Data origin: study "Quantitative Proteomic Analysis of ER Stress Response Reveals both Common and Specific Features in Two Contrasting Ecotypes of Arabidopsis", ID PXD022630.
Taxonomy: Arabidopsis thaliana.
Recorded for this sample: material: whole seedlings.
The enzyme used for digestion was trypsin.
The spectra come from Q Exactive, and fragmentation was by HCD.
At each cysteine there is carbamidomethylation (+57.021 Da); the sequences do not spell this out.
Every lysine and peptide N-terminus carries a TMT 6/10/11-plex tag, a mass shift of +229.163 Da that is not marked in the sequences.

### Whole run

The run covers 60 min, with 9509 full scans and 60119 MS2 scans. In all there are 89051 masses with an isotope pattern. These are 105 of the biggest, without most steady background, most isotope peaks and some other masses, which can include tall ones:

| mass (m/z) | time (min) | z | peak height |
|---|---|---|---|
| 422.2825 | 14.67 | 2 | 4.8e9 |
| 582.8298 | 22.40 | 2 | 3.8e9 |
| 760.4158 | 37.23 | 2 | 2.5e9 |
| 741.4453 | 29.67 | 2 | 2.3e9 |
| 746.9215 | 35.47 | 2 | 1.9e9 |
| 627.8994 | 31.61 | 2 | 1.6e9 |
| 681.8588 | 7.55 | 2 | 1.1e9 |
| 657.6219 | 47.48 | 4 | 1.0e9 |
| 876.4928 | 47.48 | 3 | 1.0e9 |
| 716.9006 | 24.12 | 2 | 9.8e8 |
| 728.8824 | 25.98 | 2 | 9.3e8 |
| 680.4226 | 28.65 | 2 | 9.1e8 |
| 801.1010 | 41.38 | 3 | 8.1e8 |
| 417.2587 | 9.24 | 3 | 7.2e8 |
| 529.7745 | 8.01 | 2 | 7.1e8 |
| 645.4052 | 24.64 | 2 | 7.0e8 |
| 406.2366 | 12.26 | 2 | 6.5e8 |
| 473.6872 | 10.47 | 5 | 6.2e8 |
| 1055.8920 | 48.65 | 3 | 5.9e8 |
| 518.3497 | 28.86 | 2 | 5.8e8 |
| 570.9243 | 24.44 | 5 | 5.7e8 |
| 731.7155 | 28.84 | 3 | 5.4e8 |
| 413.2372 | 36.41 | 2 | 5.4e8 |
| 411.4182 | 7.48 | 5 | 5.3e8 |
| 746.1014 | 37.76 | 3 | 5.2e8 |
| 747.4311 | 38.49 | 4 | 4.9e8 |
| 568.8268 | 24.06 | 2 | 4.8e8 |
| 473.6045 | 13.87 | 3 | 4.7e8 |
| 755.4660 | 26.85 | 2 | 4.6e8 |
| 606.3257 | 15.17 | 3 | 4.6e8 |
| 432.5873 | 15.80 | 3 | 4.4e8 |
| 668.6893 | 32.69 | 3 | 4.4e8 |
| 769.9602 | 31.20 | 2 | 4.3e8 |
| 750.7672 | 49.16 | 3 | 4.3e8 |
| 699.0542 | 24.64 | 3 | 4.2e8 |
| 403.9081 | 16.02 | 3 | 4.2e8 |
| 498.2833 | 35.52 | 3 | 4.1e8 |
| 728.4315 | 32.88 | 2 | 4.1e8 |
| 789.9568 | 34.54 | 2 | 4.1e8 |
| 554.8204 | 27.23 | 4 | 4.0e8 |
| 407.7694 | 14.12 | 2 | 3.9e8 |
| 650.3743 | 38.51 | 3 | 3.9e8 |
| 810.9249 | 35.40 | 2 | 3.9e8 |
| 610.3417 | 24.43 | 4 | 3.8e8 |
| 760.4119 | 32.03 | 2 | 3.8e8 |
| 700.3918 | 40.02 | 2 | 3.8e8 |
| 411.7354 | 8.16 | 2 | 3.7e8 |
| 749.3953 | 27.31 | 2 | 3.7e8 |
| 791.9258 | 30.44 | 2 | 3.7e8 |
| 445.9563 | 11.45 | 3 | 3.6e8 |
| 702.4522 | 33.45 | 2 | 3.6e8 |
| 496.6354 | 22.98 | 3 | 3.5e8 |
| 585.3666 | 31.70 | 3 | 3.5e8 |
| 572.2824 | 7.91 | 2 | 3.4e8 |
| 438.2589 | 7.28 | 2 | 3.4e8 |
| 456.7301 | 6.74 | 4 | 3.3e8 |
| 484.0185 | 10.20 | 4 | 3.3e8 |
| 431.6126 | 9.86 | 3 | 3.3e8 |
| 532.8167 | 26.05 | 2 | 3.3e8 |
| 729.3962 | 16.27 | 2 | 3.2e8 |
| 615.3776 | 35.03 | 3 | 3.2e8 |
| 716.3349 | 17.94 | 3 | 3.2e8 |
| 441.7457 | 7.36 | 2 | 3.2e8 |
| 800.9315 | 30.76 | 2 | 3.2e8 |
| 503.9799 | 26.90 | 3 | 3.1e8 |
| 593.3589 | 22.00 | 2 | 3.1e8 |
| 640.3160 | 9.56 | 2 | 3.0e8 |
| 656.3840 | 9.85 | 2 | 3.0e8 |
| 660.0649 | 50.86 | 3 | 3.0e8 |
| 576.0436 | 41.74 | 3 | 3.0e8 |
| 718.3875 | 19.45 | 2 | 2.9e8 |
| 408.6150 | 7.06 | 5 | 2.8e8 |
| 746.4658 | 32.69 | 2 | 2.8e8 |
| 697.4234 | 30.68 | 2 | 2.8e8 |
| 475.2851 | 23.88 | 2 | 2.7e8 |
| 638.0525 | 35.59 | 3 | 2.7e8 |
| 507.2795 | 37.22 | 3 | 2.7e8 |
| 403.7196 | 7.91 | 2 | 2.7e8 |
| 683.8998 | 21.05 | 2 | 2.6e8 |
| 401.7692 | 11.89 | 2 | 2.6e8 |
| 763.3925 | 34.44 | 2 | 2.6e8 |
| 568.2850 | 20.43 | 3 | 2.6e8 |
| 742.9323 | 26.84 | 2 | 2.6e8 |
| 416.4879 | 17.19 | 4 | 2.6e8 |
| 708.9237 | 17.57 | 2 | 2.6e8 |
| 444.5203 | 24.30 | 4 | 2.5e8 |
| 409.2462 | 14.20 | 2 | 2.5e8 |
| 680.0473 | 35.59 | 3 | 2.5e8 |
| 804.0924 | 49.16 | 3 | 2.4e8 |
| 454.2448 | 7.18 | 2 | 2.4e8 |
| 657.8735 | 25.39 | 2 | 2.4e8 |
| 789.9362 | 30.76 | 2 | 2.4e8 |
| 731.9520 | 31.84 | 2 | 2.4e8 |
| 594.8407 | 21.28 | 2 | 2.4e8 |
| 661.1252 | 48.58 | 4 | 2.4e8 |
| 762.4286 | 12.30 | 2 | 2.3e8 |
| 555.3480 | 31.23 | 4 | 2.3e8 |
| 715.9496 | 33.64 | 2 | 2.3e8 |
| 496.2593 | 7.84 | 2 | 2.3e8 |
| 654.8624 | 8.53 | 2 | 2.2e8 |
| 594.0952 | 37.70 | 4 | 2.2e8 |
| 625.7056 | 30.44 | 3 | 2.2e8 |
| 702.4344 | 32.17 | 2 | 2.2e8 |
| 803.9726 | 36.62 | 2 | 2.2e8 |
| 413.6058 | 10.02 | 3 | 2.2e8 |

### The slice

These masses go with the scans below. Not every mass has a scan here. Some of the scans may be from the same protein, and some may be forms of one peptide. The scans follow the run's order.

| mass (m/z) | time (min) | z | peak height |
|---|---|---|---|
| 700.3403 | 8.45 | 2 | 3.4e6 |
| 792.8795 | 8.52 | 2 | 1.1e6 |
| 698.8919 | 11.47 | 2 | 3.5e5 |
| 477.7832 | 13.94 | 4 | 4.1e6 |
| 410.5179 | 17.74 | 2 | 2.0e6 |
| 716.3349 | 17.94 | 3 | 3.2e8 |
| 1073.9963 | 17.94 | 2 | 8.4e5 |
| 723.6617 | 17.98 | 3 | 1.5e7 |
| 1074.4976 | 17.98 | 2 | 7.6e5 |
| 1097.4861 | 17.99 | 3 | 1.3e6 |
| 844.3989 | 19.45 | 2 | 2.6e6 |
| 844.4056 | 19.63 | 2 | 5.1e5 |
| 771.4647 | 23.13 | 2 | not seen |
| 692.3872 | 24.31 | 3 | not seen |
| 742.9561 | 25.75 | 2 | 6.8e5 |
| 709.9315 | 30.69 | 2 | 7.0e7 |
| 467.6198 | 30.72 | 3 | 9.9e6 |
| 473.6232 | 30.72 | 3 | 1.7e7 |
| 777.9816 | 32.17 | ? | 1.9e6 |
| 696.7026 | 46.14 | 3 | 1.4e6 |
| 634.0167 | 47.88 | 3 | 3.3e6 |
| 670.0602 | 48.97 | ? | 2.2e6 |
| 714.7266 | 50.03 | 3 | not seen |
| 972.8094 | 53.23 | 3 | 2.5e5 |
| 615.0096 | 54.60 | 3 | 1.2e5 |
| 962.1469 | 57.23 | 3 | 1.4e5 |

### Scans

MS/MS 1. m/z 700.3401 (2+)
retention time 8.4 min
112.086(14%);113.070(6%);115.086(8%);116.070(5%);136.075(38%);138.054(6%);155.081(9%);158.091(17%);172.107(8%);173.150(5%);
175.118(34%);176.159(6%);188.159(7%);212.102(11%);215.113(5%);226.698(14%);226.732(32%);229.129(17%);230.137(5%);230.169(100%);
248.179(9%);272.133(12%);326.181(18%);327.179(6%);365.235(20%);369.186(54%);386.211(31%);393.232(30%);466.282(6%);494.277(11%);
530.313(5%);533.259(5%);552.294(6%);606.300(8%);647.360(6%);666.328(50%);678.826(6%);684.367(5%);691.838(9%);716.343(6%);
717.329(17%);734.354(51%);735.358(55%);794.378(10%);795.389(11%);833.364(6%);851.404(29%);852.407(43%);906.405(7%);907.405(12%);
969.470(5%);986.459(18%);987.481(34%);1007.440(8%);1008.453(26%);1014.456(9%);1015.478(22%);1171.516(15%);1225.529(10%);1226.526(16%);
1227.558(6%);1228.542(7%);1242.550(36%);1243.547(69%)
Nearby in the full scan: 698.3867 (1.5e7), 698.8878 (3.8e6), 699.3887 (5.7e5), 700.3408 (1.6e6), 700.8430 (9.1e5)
Interpreted peaks:
immonium R-NH3	112.086
immonium Y	136.075
y1-NH3	158.091
y1	175.118
PGG internal	212.102
y2-NH3	215.113
whole tag	230.169
y3-NH3	272.133
a1	365.235
y4-NH3	369.186
y4	386.211
b1	393.232
a2	466.282
b2	494.277
y6	606.300
b4	666.328
prec-NH3++	691.838
y7-NH3	717.329
y7	734.354
b5	794.378
b6	851.404
y9	906.405
a7	986.459
y10	1007.440
b7	1014.456
b10	1225.529
First choice: YTGDQGYPGGR
Assignment confidence: firm
Source protein: Chlorophyll a-b binding protein, chloroplastic (AN1_LOCUS1714, A0A654EA44)

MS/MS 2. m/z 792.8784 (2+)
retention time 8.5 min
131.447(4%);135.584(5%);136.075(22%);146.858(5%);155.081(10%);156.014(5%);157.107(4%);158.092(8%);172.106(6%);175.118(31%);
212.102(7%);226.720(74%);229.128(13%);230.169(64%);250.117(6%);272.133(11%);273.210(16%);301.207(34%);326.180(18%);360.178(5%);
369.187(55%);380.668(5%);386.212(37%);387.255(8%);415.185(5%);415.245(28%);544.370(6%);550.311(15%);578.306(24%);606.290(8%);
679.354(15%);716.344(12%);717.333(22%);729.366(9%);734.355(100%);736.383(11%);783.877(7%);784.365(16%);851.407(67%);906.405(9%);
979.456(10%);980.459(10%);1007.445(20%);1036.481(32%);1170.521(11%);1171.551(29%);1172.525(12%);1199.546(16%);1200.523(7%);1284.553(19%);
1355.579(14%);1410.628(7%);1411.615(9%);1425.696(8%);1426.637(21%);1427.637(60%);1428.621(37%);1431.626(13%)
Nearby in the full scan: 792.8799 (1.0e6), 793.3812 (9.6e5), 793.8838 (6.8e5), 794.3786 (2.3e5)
Compared with scan 1, the neutral mass is about 185.08 Da heavier. Recurring here: that scan's y1, y4, y6, y7, y9 and y10. Shifted by that mass: that scan's b1 to 578.306 (b3 here), b2 to 679.354 (b4 here), b4 to 851.407 (b6 here), b5 to 979.456 (b7 here), b6 to 1036.481 (b8 here).
Interpreted peaks:
immonium Y	136.075
PG internal	155.081
y1-H2O	157.107
y1-NH3	158.092
y1	175.118
PGG internal	212.102
whole tag	230.169
y3-NH3	272.133
a1	273.210
b1	301.207
y4-NH3	369.187
y4	386.212
a2	387.255
b2	415.245
a3	550.311
b3	578.306
y6	606.290
b4	679.354
y7-NH3	717.333
y7	734.355
b5	736.383
prec-H2O++	783.877
prec-NH3++	784.365
b6	851.407
y9	906.405
b7	979.456
b7 iso1	980.459
y10	1007.445
b8	1036.481
y11	1170.521
a9	1171.551
b9	1199.546
y12	1284.553
b12	1410.628
b12 iso1	1411.615
First choice: ANYTGDQGYPGGR
Assignment confidence: firm
Source protein: Chlorophyll a-b binding protein, chloroplastic (AN1_LOCUS1714, A0A654EA44)

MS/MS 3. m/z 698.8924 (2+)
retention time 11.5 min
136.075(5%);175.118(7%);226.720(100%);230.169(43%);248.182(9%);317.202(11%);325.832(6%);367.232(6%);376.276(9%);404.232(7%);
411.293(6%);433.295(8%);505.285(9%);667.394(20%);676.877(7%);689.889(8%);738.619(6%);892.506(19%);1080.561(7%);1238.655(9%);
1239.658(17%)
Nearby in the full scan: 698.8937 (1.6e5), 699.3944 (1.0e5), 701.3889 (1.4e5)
Interpreted peaks:
whole tag	230.169
b1	317.202
y1	376.276
b2	404.232
y2	433.295
b3	505.285
y4	667.394
prec-H2O++	689.889
y6	892.506
First choice: SSTPQSFGK
Assignment confidence: good
Source protein: Leucine-rich repeat (LRR) family protein (At4g23830, Q8L4C7)

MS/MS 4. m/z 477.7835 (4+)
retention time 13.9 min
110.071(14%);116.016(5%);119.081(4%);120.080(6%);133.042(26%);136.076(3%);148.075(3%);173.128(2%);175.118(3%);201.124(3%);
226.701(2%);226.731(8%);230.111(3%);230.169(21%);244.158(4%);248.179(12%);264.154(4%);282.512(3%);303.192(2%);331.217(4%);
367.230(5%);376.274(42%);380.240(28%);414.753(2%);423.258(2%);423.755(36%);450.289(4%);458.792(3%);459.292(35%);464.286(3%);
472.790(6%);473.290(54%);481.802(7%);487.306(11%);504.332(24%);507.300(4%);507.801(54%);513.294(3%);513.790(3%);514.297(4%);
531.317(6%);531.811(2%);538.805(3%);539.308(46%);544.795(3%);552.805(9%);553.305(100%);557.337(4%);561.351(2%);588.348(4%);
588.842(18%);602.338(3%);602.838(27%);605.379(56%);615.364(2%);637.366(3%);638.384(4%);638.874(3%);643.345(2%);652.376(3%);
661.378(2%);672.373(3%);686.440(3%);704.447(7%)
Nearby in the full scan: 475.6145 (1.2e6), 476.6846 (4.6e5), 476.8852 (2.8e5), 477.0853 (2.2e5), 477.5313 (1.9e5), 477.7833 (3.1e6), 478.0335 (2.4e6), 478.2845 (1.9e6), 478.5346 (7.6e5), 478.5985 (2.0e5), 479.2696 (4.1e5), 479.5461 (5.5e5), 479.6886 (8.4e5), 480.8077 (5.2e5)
Interpreted peaks:
immonium C(cam)	133.042
VT-CO internal	173.128
VT internal	201.124
TQ internal	230.111
whole tag	230.169
y2-NH3++	244.158
y3++	303.192
y1	376.274
b3++	380.240
b4-H2O++	414.753
b4++	423.755
b5-H2O++	464.286
b5++	473.290
y2-NH3	487.306
y2	504.332
y7++	531.811
b6-NH3++	544.795
b6++	553.305
y3-NH3	588.348
b7++	602.838
y3	605.379
b8++	652.376
y4-H2O	686.440
y4	704.447
First choice: GKDSVCVVTQK
Assignment confidence: firm
Source protein: Proteasome subunit alpha type-6-B (PAA2, O81147) (or a close relative)

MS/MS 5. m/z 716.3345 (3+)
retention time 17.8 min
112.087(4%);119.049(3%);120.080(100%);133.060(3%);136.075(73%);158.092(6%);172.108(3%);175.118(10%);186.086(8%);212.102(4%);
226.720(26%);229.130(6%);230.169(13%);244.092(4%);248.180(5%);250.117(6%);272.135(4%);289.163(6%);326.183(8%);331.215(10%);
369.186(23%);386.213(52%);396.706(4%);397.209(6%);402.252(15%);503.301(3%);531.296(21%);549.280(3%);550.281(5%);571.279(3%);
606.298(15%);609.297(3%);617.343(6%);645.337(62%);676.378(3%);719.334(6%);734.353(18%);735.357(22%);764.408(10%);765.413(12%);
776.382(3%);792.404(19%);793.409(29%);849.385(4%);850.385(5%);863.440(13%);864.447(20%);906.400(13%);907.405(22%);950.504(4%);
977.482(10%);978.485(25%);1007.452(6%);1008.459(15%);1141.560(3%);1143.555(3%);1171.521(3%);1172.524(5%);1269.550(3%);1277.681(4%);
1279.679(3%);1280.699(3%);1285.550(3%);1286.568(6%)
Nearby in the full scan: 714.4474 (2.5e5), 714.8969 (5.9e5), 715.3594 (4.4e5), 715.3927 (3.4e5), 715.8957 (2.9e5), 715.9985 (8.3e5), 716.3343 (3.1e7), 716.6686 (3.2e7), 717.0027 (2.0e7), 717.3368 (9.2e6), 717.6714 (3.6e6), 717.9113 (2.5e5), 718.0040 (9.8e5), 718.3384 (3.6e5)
Compared with scan 2, the neutral mass is about 562.24 Da heavier. Recurring here: that scan's y1, y4, y6, y7, y9 and y10. Shifted by that mass: that scan's b1 to 863.440 (b6 here), b2 to 977.482 (b7 here).
Interpreted peaks:
immonium R-NH3	112.087
immonium F	120.080
immonium Y	136.075
y1-NH3	158.092
y1	175.118
AN internal	186.086
PGG internal	212.102
whole tag	230.169
EN internal	244.092
y3-NH3	272.135
y3	289.163
b1	331.215
y4-NH3	369.186
y4	386.213
b2	402.252
a3	503.301
b3	531.296
y5	549.280
y6	606.298
a4	617.343
b4	645.337
y7	734.353
a5	764.408
b5	792.404
y8	849.385
b6	863.440
y9	906.400
b7	977.482
y10	1007.452
First choice: TAENFANYTGDQGYPGGR
Assignment confidence: firm
Source protein: Chlorophyll a-b binding protein, chloroplastic (AN1_LOCUS1714, A0A654EA44)

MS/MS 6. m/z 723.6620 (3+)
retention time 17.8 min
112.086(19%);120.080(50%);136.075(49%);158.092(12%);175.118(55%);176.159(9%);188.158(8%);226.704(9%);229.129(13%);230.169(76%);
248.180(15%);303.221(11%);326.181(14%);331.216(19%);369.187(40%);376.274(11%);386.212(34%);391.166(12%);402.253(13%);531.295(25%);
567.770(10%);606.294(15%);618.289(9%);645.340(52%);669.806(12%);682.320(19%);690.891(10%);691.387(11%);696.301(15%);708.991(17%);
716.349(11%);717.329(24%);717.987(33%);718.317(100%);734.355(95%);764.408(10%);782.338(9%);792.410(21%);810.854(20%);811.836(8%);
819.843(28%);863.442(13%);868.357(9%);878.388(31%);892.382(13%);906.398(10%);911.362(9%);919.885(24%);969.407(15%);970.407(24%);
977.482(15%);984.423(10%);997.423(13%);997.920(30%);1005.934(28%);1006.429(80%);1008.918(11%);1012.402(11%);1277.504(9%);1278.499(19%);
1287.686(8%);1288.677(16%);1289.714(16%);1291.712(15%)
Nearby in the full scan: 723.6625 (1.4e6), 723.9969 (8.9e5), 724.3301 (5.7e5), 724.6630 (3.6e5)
Compared with scan 5, the neutral mass is about 21.98 Da heavier. Shared peaks include that scan's b4, b5, b6, b7, y1, y4, y6 and y7.
Interpreted peaks:
immonium R-NH3	112.086
immonium F	120.080
immonium Y	136.075
y1-NH3	158.092
y1	175.118
whole tag	230.169
a1	303.221
b1	331.216
y4-NH3	369.187
y4	386.212
b2	402.253
b3	531.295
y6	606.294
b4	645.340
y7-NH3	717.329
prec-NH3+++	717.987
y7	734.355
a5	764.408
b5	792.410
y15++	819.843
b6	863.442
y9-NH3	911.362
y17++	919.885
b7	977.482
y10-NH3	1012.402
First choice: TAENFANYTGDQGYPGGR with a sodium ion in place of a proton (+21.982 Da); the site is not settled
Assignment confidence: good
Source protein: Chlorophyll a-b binding protein, chloroplastic (AN1_LOCUS1714, A0A654EA44)

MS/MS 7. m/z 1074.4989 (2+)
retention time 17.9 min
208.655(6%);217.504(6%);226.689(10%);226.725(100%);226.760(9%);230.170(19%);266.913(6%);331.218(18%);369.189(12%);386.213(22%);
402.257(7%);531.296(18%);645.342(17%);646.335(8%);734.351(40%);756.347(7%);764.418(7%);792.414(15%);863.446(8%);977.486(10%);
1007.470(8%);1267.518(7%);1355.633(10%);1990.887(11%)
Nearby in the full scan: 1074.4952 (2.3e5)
Interpreted peaks:
whole tag	230.170
b1	331.218
y4-NH3	369.189
y4	386.213
b2	402.257
b3	531.296
b4	645.342
b4 iso1	646.335
y7	734.351
a5	764.418
b5	792.414
b6	863.446
b7	977.486
y10	1007.470
y12-NH3	1267.518
y13	1355.633
First choice: TAENFANYTGDQGYPGGR via the M+1 peak
Assignment confidence: firm
Source protein: Chlorophyll a-b binding protein, chloroplastic (AN1_LOCUS1714, A0A654EA44)

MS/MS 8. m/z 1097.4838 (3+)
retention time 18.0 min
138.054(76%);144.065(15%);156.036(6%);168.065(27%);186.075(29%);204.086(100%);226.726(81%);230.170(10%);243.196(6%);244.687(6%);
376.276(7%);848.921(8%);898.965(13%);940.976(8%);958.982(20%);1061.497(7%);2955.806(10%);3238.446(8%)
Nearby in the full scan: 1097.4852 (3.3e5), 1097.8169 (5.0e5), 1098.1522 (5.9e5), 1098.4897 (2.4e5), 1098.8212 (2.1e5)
Interpreted peaks: none
First choice: no peptide assigned

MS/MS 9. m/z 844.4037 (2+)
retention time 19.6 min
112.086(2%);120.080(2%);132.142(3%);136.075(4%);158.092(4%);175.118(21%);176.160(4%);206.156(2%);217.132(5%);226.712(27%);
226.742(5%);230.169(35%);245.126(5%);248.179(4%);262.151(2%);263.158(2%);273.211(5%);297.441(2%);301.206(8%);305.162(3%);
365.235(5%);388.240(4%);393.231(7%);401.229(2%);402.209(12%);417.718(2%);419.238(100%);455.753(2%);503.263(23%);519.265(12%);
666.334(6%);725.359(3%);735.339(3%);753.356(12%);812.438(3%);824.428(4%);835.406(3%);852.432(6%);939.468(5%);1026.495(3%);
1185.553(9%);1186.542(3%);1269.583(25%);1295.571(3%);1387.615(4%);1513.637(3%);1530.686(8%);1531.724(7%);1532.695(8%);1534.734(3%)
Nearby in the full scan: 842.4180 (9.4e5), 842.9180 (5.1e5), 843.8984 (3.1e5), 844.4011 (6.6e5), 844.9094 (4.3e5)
Interpreted peaks:
immonium R-NH3	112.086
immonium F	120.080
immonium Y	136.075
y1-NH3	158.092
y1	175.118
PF-CO internal	217.132
whole tag	230.169
PF internal	245.126
a1	273.211
b1	301.206
y2-NH3	305.162
b2	388.240
y3-H2O	401.229
y3-NH3	402.209
y3	419.238
b3	503.263
b4	666.334
a5	725.359
b5-H2O	735.339
b5	753.356
a6	824.428
prec-H2O++	835.406
b6	852.432
b7	939.468
b8	1026.495
y11	1185.553
y11 iso1	1186.542
b11	1269.583
y13	1387.615
First choice: ASDYSVSSAGDPFR
Assignment confidence: firm
Source protein: Probable ADP-ribosylation factor GTPase-activating protein AGD14 (AGD14, Q8RXE7)

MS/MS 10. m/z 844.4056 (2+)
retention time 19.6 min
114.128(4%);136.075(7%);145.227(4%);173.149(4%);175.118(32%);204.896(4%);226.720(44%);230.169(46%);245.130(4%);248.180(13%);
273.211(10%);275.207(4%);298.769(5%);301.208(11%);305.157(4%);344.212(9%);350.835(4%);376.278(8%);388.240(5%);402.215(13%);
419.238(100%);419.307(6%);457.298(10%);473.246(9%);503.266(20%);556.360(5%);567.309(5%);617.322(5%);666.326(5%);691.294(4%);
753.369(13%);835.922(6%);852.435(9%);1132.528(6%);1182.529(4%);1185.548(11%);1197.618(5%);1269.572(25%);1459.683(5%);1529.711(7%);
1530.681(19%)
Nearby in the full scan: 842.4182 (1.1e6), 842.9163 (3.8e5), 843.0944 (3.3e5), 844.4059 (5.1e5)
The same precursor as scan 9 and at about the same time. Recurring here: that scan's b3, b4, b5, b6, b11, y1, y3 and y11.
Interpreted peaks:
immonium Y	136.075
y1	175.118
whole tag	230.169
PF internal	245.130
a1	273.211
b1	301.208
y2-NH3	305.157
b2	388.240
y3-NH3	402.215
y3	419.238
b3	503.266
b4	666.326
b5	753.369
b6	852.435
y11	1185.548
b11	1269.572
First choice: ASDYSVSSAGDPFR
Assignment confidence: firm
Source protein: Probable ADP-ribosylation factor GTPase-activating protein AGD14 (AGD14, Q8RXE7)

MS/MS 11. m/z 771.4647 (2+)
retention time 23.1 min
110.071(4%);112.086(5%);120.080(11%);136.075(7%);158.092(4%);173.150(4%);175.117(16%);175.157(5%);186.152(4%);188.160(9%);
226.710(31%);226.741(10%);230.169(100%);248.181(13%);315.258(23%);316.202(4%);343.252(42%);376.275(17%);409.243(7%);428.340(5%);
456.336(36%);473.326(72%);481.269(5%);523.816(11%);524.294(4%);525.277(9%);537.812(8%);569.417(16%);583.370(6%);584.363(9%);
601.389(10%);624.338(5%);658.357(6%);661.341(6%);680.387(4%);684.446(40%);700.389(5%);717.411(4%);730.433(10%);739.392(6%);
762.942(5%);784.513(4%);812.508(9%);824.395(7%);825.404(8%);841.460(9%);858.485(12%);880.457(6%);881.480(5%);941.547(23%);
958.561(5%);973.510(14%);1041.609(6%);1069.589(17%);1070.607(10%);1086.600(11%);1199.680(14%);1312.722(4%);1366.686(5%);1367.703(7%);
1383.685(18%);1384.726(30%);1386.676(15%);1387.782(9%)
Interpreted peaks:
whole tag	230.169
a1	315.258
b1	343.252
y1	376.275
a2	428.340
b2	456.336
y2	473.326
b3	569.417
y3-H2O	583.370
y3-NH3	584.363
y3	601.389
b4	684.446
y4	730.433
a5	784.513
b5	812.508
y5-NH3	841.460
y5	858.485
b6	941.547
y6	973.510
y7	1086.600
y8	1199.680
First choice: IIIDQEQPK
Assignment confidence: firm
Source protein: GEM-like protein 5 (At5g13200, Q9LYV6)

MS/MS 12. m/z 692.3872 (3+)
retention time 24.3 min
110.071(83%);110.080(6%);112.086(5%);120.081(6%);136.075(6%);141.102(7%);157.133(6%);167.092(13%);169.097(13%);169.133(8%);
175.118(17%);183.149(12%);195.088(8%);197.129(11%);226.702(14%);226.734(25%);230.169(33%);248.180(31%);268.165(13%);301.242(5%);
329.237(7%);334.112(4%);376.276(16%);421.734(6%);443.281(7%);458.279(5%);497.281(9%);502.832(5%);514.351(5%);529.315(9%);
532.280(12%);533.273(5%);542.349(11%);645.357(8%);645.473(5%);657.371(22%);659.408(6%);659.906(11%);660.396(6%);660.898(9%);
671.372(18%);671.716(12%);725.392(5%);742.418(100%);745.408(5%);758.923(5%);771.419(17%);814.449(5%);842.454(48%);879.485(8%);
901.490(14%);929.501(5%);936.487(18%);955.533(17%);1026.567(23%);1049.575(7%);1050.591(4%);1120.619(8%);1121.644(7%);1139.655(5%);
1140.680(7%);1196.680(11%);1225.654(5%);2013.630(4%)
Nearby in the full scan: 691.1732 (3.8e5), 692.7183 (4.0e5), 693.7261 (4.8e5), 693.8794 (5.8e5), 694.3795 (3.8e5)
Interpreted peaks:
immonium H	110.071
immonium R-NH3	112.086
GH-CO internal	167.092
y1	175.118
GH internal	195.088
whole tag	230.169
PLG internal	268.165
a1	301.242
b1	329.237
b2	443.281
a3	514.351
y6	532.280
b3	542.349
y7	645.357
b4	657.371
y8-NH3	725.392
y8	742.418
b6	771.419
a7	814.449
b7	842.454
y9	879.485
y10	936.487
b8	955.533
b9	1026.567
y11	1049.575
y11 iso1	1050.591
y12	1120.619
b10-H2O	1121.644
b10	1139.655
b11	1196.680
First choice: VNVN(deam)GGAIAIGHPLGATGAR
Assignment confidence: firm
Source protein: 3-ketoacyl-CoA thiolase 5, peroxisomal (KAT5, Q570C8)

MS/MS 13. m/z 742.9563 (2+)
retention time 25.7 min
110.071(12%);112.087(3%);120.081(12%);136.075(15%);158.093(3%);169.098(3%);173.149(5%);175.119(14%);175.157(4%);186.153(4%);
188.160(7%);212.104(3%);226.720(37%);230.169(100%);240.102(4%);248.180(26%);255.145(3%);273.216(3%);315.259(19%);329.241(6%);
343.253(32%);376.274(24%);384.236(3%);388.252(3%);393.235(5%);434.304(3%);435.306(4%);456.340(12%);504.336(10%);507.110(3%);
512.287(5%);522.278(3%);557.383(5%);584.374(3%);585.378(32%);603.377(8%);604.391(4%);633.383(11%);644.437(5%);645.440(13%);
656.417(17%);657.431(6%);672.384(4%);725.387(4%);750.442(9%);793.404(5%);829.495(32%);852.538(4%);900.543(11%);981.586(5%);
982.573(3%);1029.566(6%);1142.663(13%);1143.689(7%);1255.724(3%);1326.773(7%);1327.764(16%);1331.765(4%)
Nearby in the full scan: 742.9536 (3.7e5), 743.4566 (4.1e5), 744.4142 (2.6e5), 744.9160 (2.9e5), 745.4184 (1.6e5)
Interpreted peaks:
whole tag	230.169
a1	315.259
b1	343.253
y1	376.274
b2	456.340
y2	504.336
a3	557.383
b3	585.378
y3	633.383
b4	656.417
b4 iso1	657.431
y5	829.495
b6	852.538
y6	900.543
b7	981.586
b7 iso1	982.573
y7	1029.566
y8	1142.663
First choice: ILEAPVEQK
Assignment confidence: firm
Source protein: Polyadenylation and cleavage factor homolog 4 (PCFS4, Q0WPF2)

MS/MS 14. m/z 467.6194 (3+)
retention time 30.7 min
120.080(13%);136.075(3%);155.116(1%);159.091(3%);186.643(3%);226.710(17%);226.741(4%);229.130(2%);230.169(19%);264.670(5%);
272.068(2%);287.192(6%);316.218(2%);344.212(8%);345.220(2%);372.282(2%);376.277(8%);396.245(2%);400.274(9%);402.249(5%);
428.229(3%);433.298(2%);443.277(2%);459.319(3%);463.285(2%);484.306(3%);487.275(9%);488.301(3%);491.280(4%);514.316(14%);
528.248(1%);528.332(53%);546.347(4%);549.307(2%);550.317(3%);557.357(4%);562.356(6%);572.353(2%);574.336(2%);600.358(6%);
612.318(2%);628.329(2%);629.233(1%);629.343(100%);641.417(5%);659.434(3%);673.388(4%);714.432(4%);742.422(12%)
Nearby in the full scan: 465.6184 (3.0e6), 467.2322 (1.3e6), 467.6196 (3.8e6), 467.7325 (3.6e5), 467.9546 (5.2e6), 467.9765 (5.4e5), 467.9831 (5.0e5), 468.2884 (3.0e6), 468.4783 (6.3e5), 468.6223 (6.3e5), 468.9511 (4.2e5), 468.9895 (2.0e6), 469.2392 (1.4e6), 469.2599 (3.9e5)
Interpreted peaks:
whole tag	230.169
y3-H2O++	264.670
b1	287.192
a2	372.282
y1	376.277
b2	400.274
y2	459.319
b3	514.316
y3-H2O	528.332
y3	546.347
y8-NH3++	549.307
b4-NH3	612.318
b4	629.343
y4-H2O	641.417
y4	659.434
a5	714.432
b5	742.422
First choice: GLNDLLST(-h2o)K
Assignment confidence: fair
Not ruled out: GLNDLLS(-h2o)TK (speculative)
Localization is not certain.
Source protein: Beta carbonic anhydrase 4 (BCA4, Q94CE4)

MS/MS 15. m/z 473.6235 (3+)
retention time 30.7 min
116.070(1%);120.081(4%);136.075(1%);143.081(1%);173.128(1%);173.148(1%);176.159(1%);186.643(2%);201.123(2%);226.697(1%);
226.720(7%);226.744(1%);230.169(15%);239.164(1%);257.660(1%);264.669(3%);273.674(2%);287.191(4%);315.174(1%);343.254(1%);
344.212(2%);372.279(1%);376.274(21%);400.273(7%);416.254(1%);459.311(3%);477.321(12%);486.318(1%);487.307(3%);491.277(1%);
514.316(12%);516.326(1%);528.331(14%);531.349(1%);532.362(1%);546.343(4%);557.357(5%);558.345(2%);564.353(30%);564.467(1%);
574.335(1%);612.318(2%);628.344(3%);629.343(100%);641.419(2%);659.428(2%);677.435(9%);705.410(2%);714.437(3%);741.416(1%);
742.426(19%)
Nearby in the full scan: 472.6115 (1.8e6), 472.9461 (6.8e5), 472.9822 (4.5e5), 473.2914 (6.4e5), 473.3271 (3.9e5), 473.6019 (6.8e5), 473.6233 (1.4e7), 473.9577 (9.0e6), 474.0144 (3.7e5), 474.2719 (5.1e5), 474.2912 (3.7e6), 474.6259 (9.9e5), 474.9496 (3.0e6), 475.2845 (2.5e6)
Interpreted peaks:
LS-CO internal	173.128
LS internal	201.123
whole tag	230.169
y2++	239.164
y3-H2O++	273.674
b1	287.191
a2	372.279
y1	376.274
b2	400.273
y2-H2O	459.311
y2	477.321
a3	486.318
b3	514.316
y3-H2O	546.343
y3	564.353
b4-NH3	612.318
b4	629.343
y4-H2O	659.428
y4	677.435
a5	714.437
b5	742.426
First choice: GLNDLLSTK
Assignment confidence: firm
Source protein: Beta carbonic anhydrase 4 (BCA4, Q94CE4)

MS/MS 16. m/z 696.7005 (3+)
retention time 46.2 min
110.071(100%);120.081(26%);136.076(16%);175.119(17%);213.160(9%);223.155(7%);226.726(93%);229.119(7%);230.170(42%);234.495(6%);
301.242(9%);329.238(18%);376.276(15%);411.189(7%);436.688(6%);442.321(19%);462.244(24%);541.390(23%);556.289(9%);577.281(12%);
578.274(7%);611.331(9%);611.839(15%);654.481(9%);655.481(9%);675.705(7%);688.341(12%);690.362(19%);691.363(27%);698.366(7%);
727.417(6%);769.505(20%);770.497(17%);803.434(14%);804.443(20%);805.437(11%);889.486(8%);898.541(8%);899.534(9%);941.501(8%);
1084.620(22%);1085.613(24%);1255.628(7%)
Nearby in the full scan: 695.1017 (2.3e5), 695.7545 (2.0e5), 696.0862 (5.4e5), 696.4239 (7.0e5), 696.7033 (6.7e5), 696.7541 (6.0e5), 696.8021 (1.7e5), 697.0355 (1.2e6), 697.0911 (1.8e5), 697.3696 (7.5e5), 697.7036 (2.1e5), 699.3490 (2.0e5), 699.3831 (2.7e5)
Interpreted peaks:
immonium H	110.071
immonium F	120.081
y1	175.119
whole tag	230.170
a1	301.242
b1	329.238
b2	442.321
y4-CH4SO	462.244
b3	541.390
y5-CH4SO	577.281
y5-CH4SO iso1	578.274
b9++	611.331
b4	654.481
y6-CH4SO	690.362
b5	769.505
b5 iso1	770.497
y7-CH4SO	803.434
b6	898.541
b8	1084.620
b8 iso1	1085.613
First choice: VLVLDEADHLLDM(ox)GFR
Assignment confidence: firm
Source protein: DEAD-box ATP-dependent RNA helicase 26 (RH26, Q9FNM7) (or a close relative)

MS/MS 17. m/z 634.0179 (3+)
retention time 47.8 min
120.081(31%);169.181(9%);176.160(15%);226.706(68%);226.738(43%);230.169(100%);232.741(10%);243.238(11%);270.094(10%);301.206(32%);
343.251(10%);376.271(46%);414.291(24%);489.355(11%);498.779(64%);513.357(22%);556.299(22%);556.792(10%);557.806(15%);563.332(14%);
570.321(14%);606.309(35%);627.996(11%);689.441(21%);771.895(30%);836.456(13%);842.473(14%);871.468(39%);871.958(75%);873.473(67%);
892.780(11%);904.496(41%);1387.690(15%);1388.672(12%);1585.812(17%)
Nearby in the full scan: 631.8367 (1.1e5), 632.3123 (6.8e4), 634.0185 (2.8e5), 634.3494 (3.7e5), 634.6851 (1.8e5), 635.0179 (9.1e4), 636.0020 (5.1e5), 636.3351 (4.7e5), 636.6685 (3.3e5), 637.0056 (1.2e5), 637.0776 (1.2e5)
Interpreted peaks: none
First choice: unassigned

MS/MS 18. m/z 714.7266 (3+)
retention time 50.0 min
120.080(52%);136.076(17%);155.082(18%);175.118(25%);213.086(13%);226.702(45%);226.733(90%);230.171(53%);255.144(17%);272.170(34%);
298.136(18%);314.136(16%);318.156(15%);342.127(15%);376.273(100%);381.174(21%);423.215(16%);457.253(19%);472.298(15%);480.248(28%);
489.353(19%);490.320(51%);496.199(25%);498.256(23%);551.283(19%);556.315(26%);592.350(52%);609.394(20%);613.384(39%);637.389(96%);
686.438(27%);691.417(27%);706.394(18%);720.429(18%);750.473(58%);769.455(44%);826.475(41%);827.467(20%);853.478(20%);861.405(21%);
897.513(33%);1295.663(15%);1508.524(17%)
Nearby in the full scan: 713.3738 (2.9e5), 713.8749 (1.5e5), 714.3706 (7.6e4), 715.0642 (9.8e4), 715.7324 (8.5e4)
Interpreted peaks:
immonium F	120.080
y1	175.118
whole tag	230.171
y2-NH3	255.144
y2	272.170
PED internal	342.127
PGPE internal	381.174
b2	490.320
PGPED internal	496.199
y10-NH3++	498.256
a3	609.394
b3	637.389
b4	750.473
y7	769.455
y8	826.475
y8 iso1	827.467
y9	897.513
y13	1295.663
First choice: FLFIPGPEDAGPSTVLPR
Assignment confidence: firm
Source protein: DNA polymerase epsilon subunit B (DPB2, Q500V9)

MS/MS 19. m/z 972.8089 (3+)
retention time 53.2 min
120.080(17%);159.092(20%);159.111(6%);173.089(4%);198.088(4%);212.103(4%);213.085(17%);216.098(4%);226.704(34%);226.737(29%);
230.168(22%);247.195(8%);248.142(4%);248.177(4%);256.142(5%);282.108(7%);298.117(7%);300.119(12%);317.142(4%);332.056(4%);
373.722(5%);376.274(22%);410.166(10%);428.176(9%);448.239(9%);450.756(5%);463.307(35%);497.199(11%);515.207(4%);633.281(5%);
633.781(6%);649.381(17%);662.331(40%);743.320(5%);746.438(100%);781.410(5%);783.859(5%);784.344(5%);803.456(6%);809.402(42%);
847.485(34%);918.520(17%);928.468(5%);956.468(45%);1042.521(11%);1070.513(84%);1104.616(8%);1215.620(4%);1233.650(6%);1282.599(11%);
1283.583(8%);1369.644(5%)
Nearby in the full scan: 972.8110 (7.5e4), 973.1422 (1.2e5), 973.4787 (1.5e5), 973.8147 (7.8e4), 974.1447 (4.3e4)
Interpreted peaks:
immonium F	120.080
immonium W	159.092
AT internal	173.089
SQ-H2O internal	198.088
NP internal	212.103
PD internal	213.085
SQ internal	216.098
whole tag	230.168
PDS-H2O internal	282.108
PDS internal	300.119
y4++	373.722
y1	376.274
DFF internal	410.166
PDSQ internal	428.176
b1	448.239
y6-H2O++	450.756
y2	463.307
PDSQS internal	515.207
y3	649.381
b3	662.331
y4	746.438
a4	781.410
b4	809.402
y5	847.485
y6	918.520
a5	928.468
b5	956.468
a6	1042.521
b6	1070.513
y8-H2O	1215.620
y8	1233.650
b8	1282.599
b8 iso1	1283.583
First choice: W(diox)VDFFNPDSQSVEWATPWSK
Assignment confidence: good
Source protein: Chlorophyll a-b binding protein, chloroplastic (AN1_LOCUS1714, A0A654EA44)

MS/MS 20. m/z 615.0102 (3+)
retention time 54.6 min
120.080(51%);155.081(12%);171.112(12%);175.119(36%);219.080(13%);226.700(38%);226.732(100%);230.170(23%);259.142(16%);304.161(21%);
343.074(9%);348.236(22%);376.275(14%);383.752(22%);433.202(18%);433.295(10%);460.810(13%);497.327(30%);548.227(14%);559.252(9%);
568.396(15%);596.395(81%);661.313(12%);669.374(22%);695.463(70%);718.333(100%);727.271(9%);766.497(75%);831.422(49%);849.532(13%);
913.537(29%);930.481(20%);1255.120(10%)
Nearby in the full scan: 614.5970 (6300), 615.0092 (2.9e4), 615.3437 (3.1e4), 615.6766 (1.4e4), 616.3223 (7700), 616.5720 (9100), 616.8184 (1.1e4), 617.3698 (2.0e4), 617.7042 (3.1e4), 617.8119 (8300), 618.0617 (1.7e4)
Interpreted peaks:
LG internal	171.112
y1	175.119
AM(ox) internal	219.080
whole tag	230.170
y2	304.161
y3	433.202
b3	497.327
y4	548.227
a4	568.396
b4	596.395
y5	661.313
b5	695.463
y6	718.333
b6	766.497
y7	831.422
b7-CH4SO	849.532
b7	913.537
y8	930.481
First choice: PLGVVAM(ox)VLGIDEER
Assignment confidence: firm
Source protein: Proteasome subunit alpha type-6-B (PAA2, O81147)

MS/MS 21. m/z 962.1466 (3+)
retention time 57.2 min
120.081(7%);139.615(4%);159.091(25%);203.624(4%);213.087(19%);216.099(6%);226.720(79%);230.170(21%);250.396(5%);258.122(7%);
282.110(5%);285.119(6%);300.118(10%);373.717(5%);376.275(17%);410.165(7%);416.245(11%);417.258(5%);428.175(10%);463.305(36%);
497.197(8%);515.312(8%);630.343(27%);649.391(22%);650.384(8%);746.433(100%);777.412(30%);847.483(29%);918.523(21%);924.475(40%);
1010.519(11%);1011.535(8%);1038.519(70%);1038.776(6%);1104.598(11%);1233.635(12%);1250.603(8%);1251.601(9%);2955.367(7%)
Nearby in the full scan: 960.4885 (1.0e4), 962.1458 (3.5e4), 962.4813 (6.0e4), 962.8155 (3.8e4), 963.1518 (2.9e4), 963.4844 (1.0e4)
Compared with scan 19, the neutral mass is about 31.99 Da lighter. Recurring here: that scan's y1, y2, y3, y4, y4++, y5, y6 and y8. Moved by the same mass: that scan's b1 to 416.245, b3 to 630.343, b4 to 777.412, b5 to 924.475, b6 to 1038.519.
Interpreted peaks:
immonium F	120.081
immonium W	159.091
PD internal	213.087
SQ internal	216.099
whole tag	230.170
WA internal	258.122
PDS-H2O internal	282.110
PDS internal	300.118
y4++	373.717
y1	376.275
DFF internal	410.165
b1	416.245
PDSQ internal	428.175
y2	463.305
b2	515.312
b3	630.343
y3	649.391
y3 iso1	650.384
y4	746.433
b4	777.412
y5	847.483
y6	918.523
b5	924.475
a6	1010.519
a6 iso1	1011.535
b6	1038.519
y7	1104.598
y8	1233.635
b8	1250.603
b8 iso1	1251.601
First choice: WVDFFNPDSQSVEWATPWSK
Assignment confidence: firm
Source protein: Chlorophyll a-b binding protein, chloroplastic (AN1_LOCUS1714, A0A654EA44)

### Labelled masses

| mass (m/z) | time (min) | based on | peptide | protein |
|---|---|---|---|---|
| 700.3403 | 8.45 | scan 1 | YTGDQGYPGGR | Chlorophyll a-b binding protein, chloroplastic (A0A654EA44) |
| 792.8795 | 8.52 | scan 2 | ANYTGDQGYPGGR | Chlorophyll a-b binding protein, chloroplastic (A0A654EA44) |
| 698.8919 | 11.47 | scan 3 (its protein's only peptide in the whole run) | SSTPQSFGK | Leucine-rich repeat (LRR) family protein (Q8L4C7) (rests on one peptide) |
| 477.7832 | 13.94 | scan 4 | GKDSVCVVTQK | PAA2 (or a close relative) |
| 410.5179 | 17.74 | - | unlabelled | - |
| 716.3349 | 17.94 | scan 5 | TAENFANYTGDQGYPGGR | Chlorophyll a-b binding protein, chloroplastic (A0A654EA44) |
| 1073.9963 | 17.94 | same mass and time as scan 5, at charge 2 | TAENFANYTGDQGYPGGR | Chlorophyll a-b binding protein, chloroplastic (A0A654EA44) |
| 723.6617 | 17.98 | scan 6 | TAENFANYTGDQGYPGGR plus a sodium ion in place of a proton (+21.982 Da), site not determined | Chlorophyll a-b binding protein, chloroplastic (A0A654EA44) |
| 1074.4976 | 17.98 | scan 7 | TAENFANYTGDQGYPGGR via the M+1 peak | Chlorophyll a-b binding protein, chloroplastic (A0A654EA44) |
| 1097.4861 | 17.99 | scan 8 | unlabelled | - |
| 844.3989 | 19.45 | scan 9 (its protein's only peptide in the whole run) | ASDYSVSSAGDPFR | AGD14 (rests on one peptide) |
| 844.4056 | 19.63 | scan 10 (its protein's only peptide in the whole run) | ASDYSVSSAGDPFR | AGD14 (rests on one peptide) |
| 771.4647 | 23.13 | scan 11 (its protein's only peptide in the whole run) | IIIDQEQPK | At5g13200 (rests on one peptide) |
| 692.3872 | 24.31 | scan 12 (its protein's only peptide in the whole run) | VNVN(deam)GGAIAIGHPLGATGAR | KAT5 (rests on one peptide) |
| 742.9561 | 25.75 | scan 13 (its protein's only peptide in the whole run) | ILEAPVEQK | PCFS4 (rests on one peptide) |
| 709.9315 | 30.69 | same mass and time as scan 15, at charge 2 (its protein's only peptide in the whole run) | GLNDLLSTK | BCA4 (rests on one peptide) |
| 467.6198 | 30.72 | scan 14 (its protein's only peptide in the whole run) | GLNDLLST(-h2o)K (site uncertain) | BCA4 (rests on one peptide) |
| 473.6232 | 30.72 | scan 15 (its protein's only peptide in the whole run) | GLNDLLSTK | BCA4 (rests on one peptide) |
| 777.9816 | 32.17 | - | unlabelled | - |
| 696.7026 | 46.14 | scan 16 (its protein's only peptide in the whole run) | VLVLDEADHLLDM(ox)GFR | RH26 (or a close relative) (rests on one peptide) |
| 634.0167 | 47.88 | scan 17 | unlabelled | - |
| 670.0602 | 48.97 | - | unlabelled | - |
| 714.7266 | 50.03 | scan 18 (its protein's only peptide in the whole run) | FLFIPGPEDAGPSTVLPR | DPB2 (rests on one peptide) |
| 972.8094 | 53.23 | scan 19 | W(diox)VDFFNPDSQSVEWATPWSK | Chlorophyll a-b binding protein, chloroplastic (A0A654EA44) |
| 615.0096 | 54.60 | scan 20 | PLGVVAM(ox)VLGIDEER | PAA2 |
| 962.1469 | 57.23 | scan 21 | WVDFFNPDSQSVEWATPWSK | Chlorophyll a-b binding protein, chloroplastic (A0A654EA44) |

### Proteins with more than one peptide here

- Scans 1, 2, 5, 6, 7, 19 and 21: 4 peptides of Chlorophyll a-b binding protein, chloroplastic (AN1_LOCUS1714, A0A654EA44). These scans cover residues 161-198 of its 258 residues.
- Scans 4 and 20: 2 peptides of Proteasome subunit alpha type-6-B (PAA2, O81147). These scans cover residues 44-54 and 133-147 of its 246 residues. 1 of the peptides could also come from a close relative.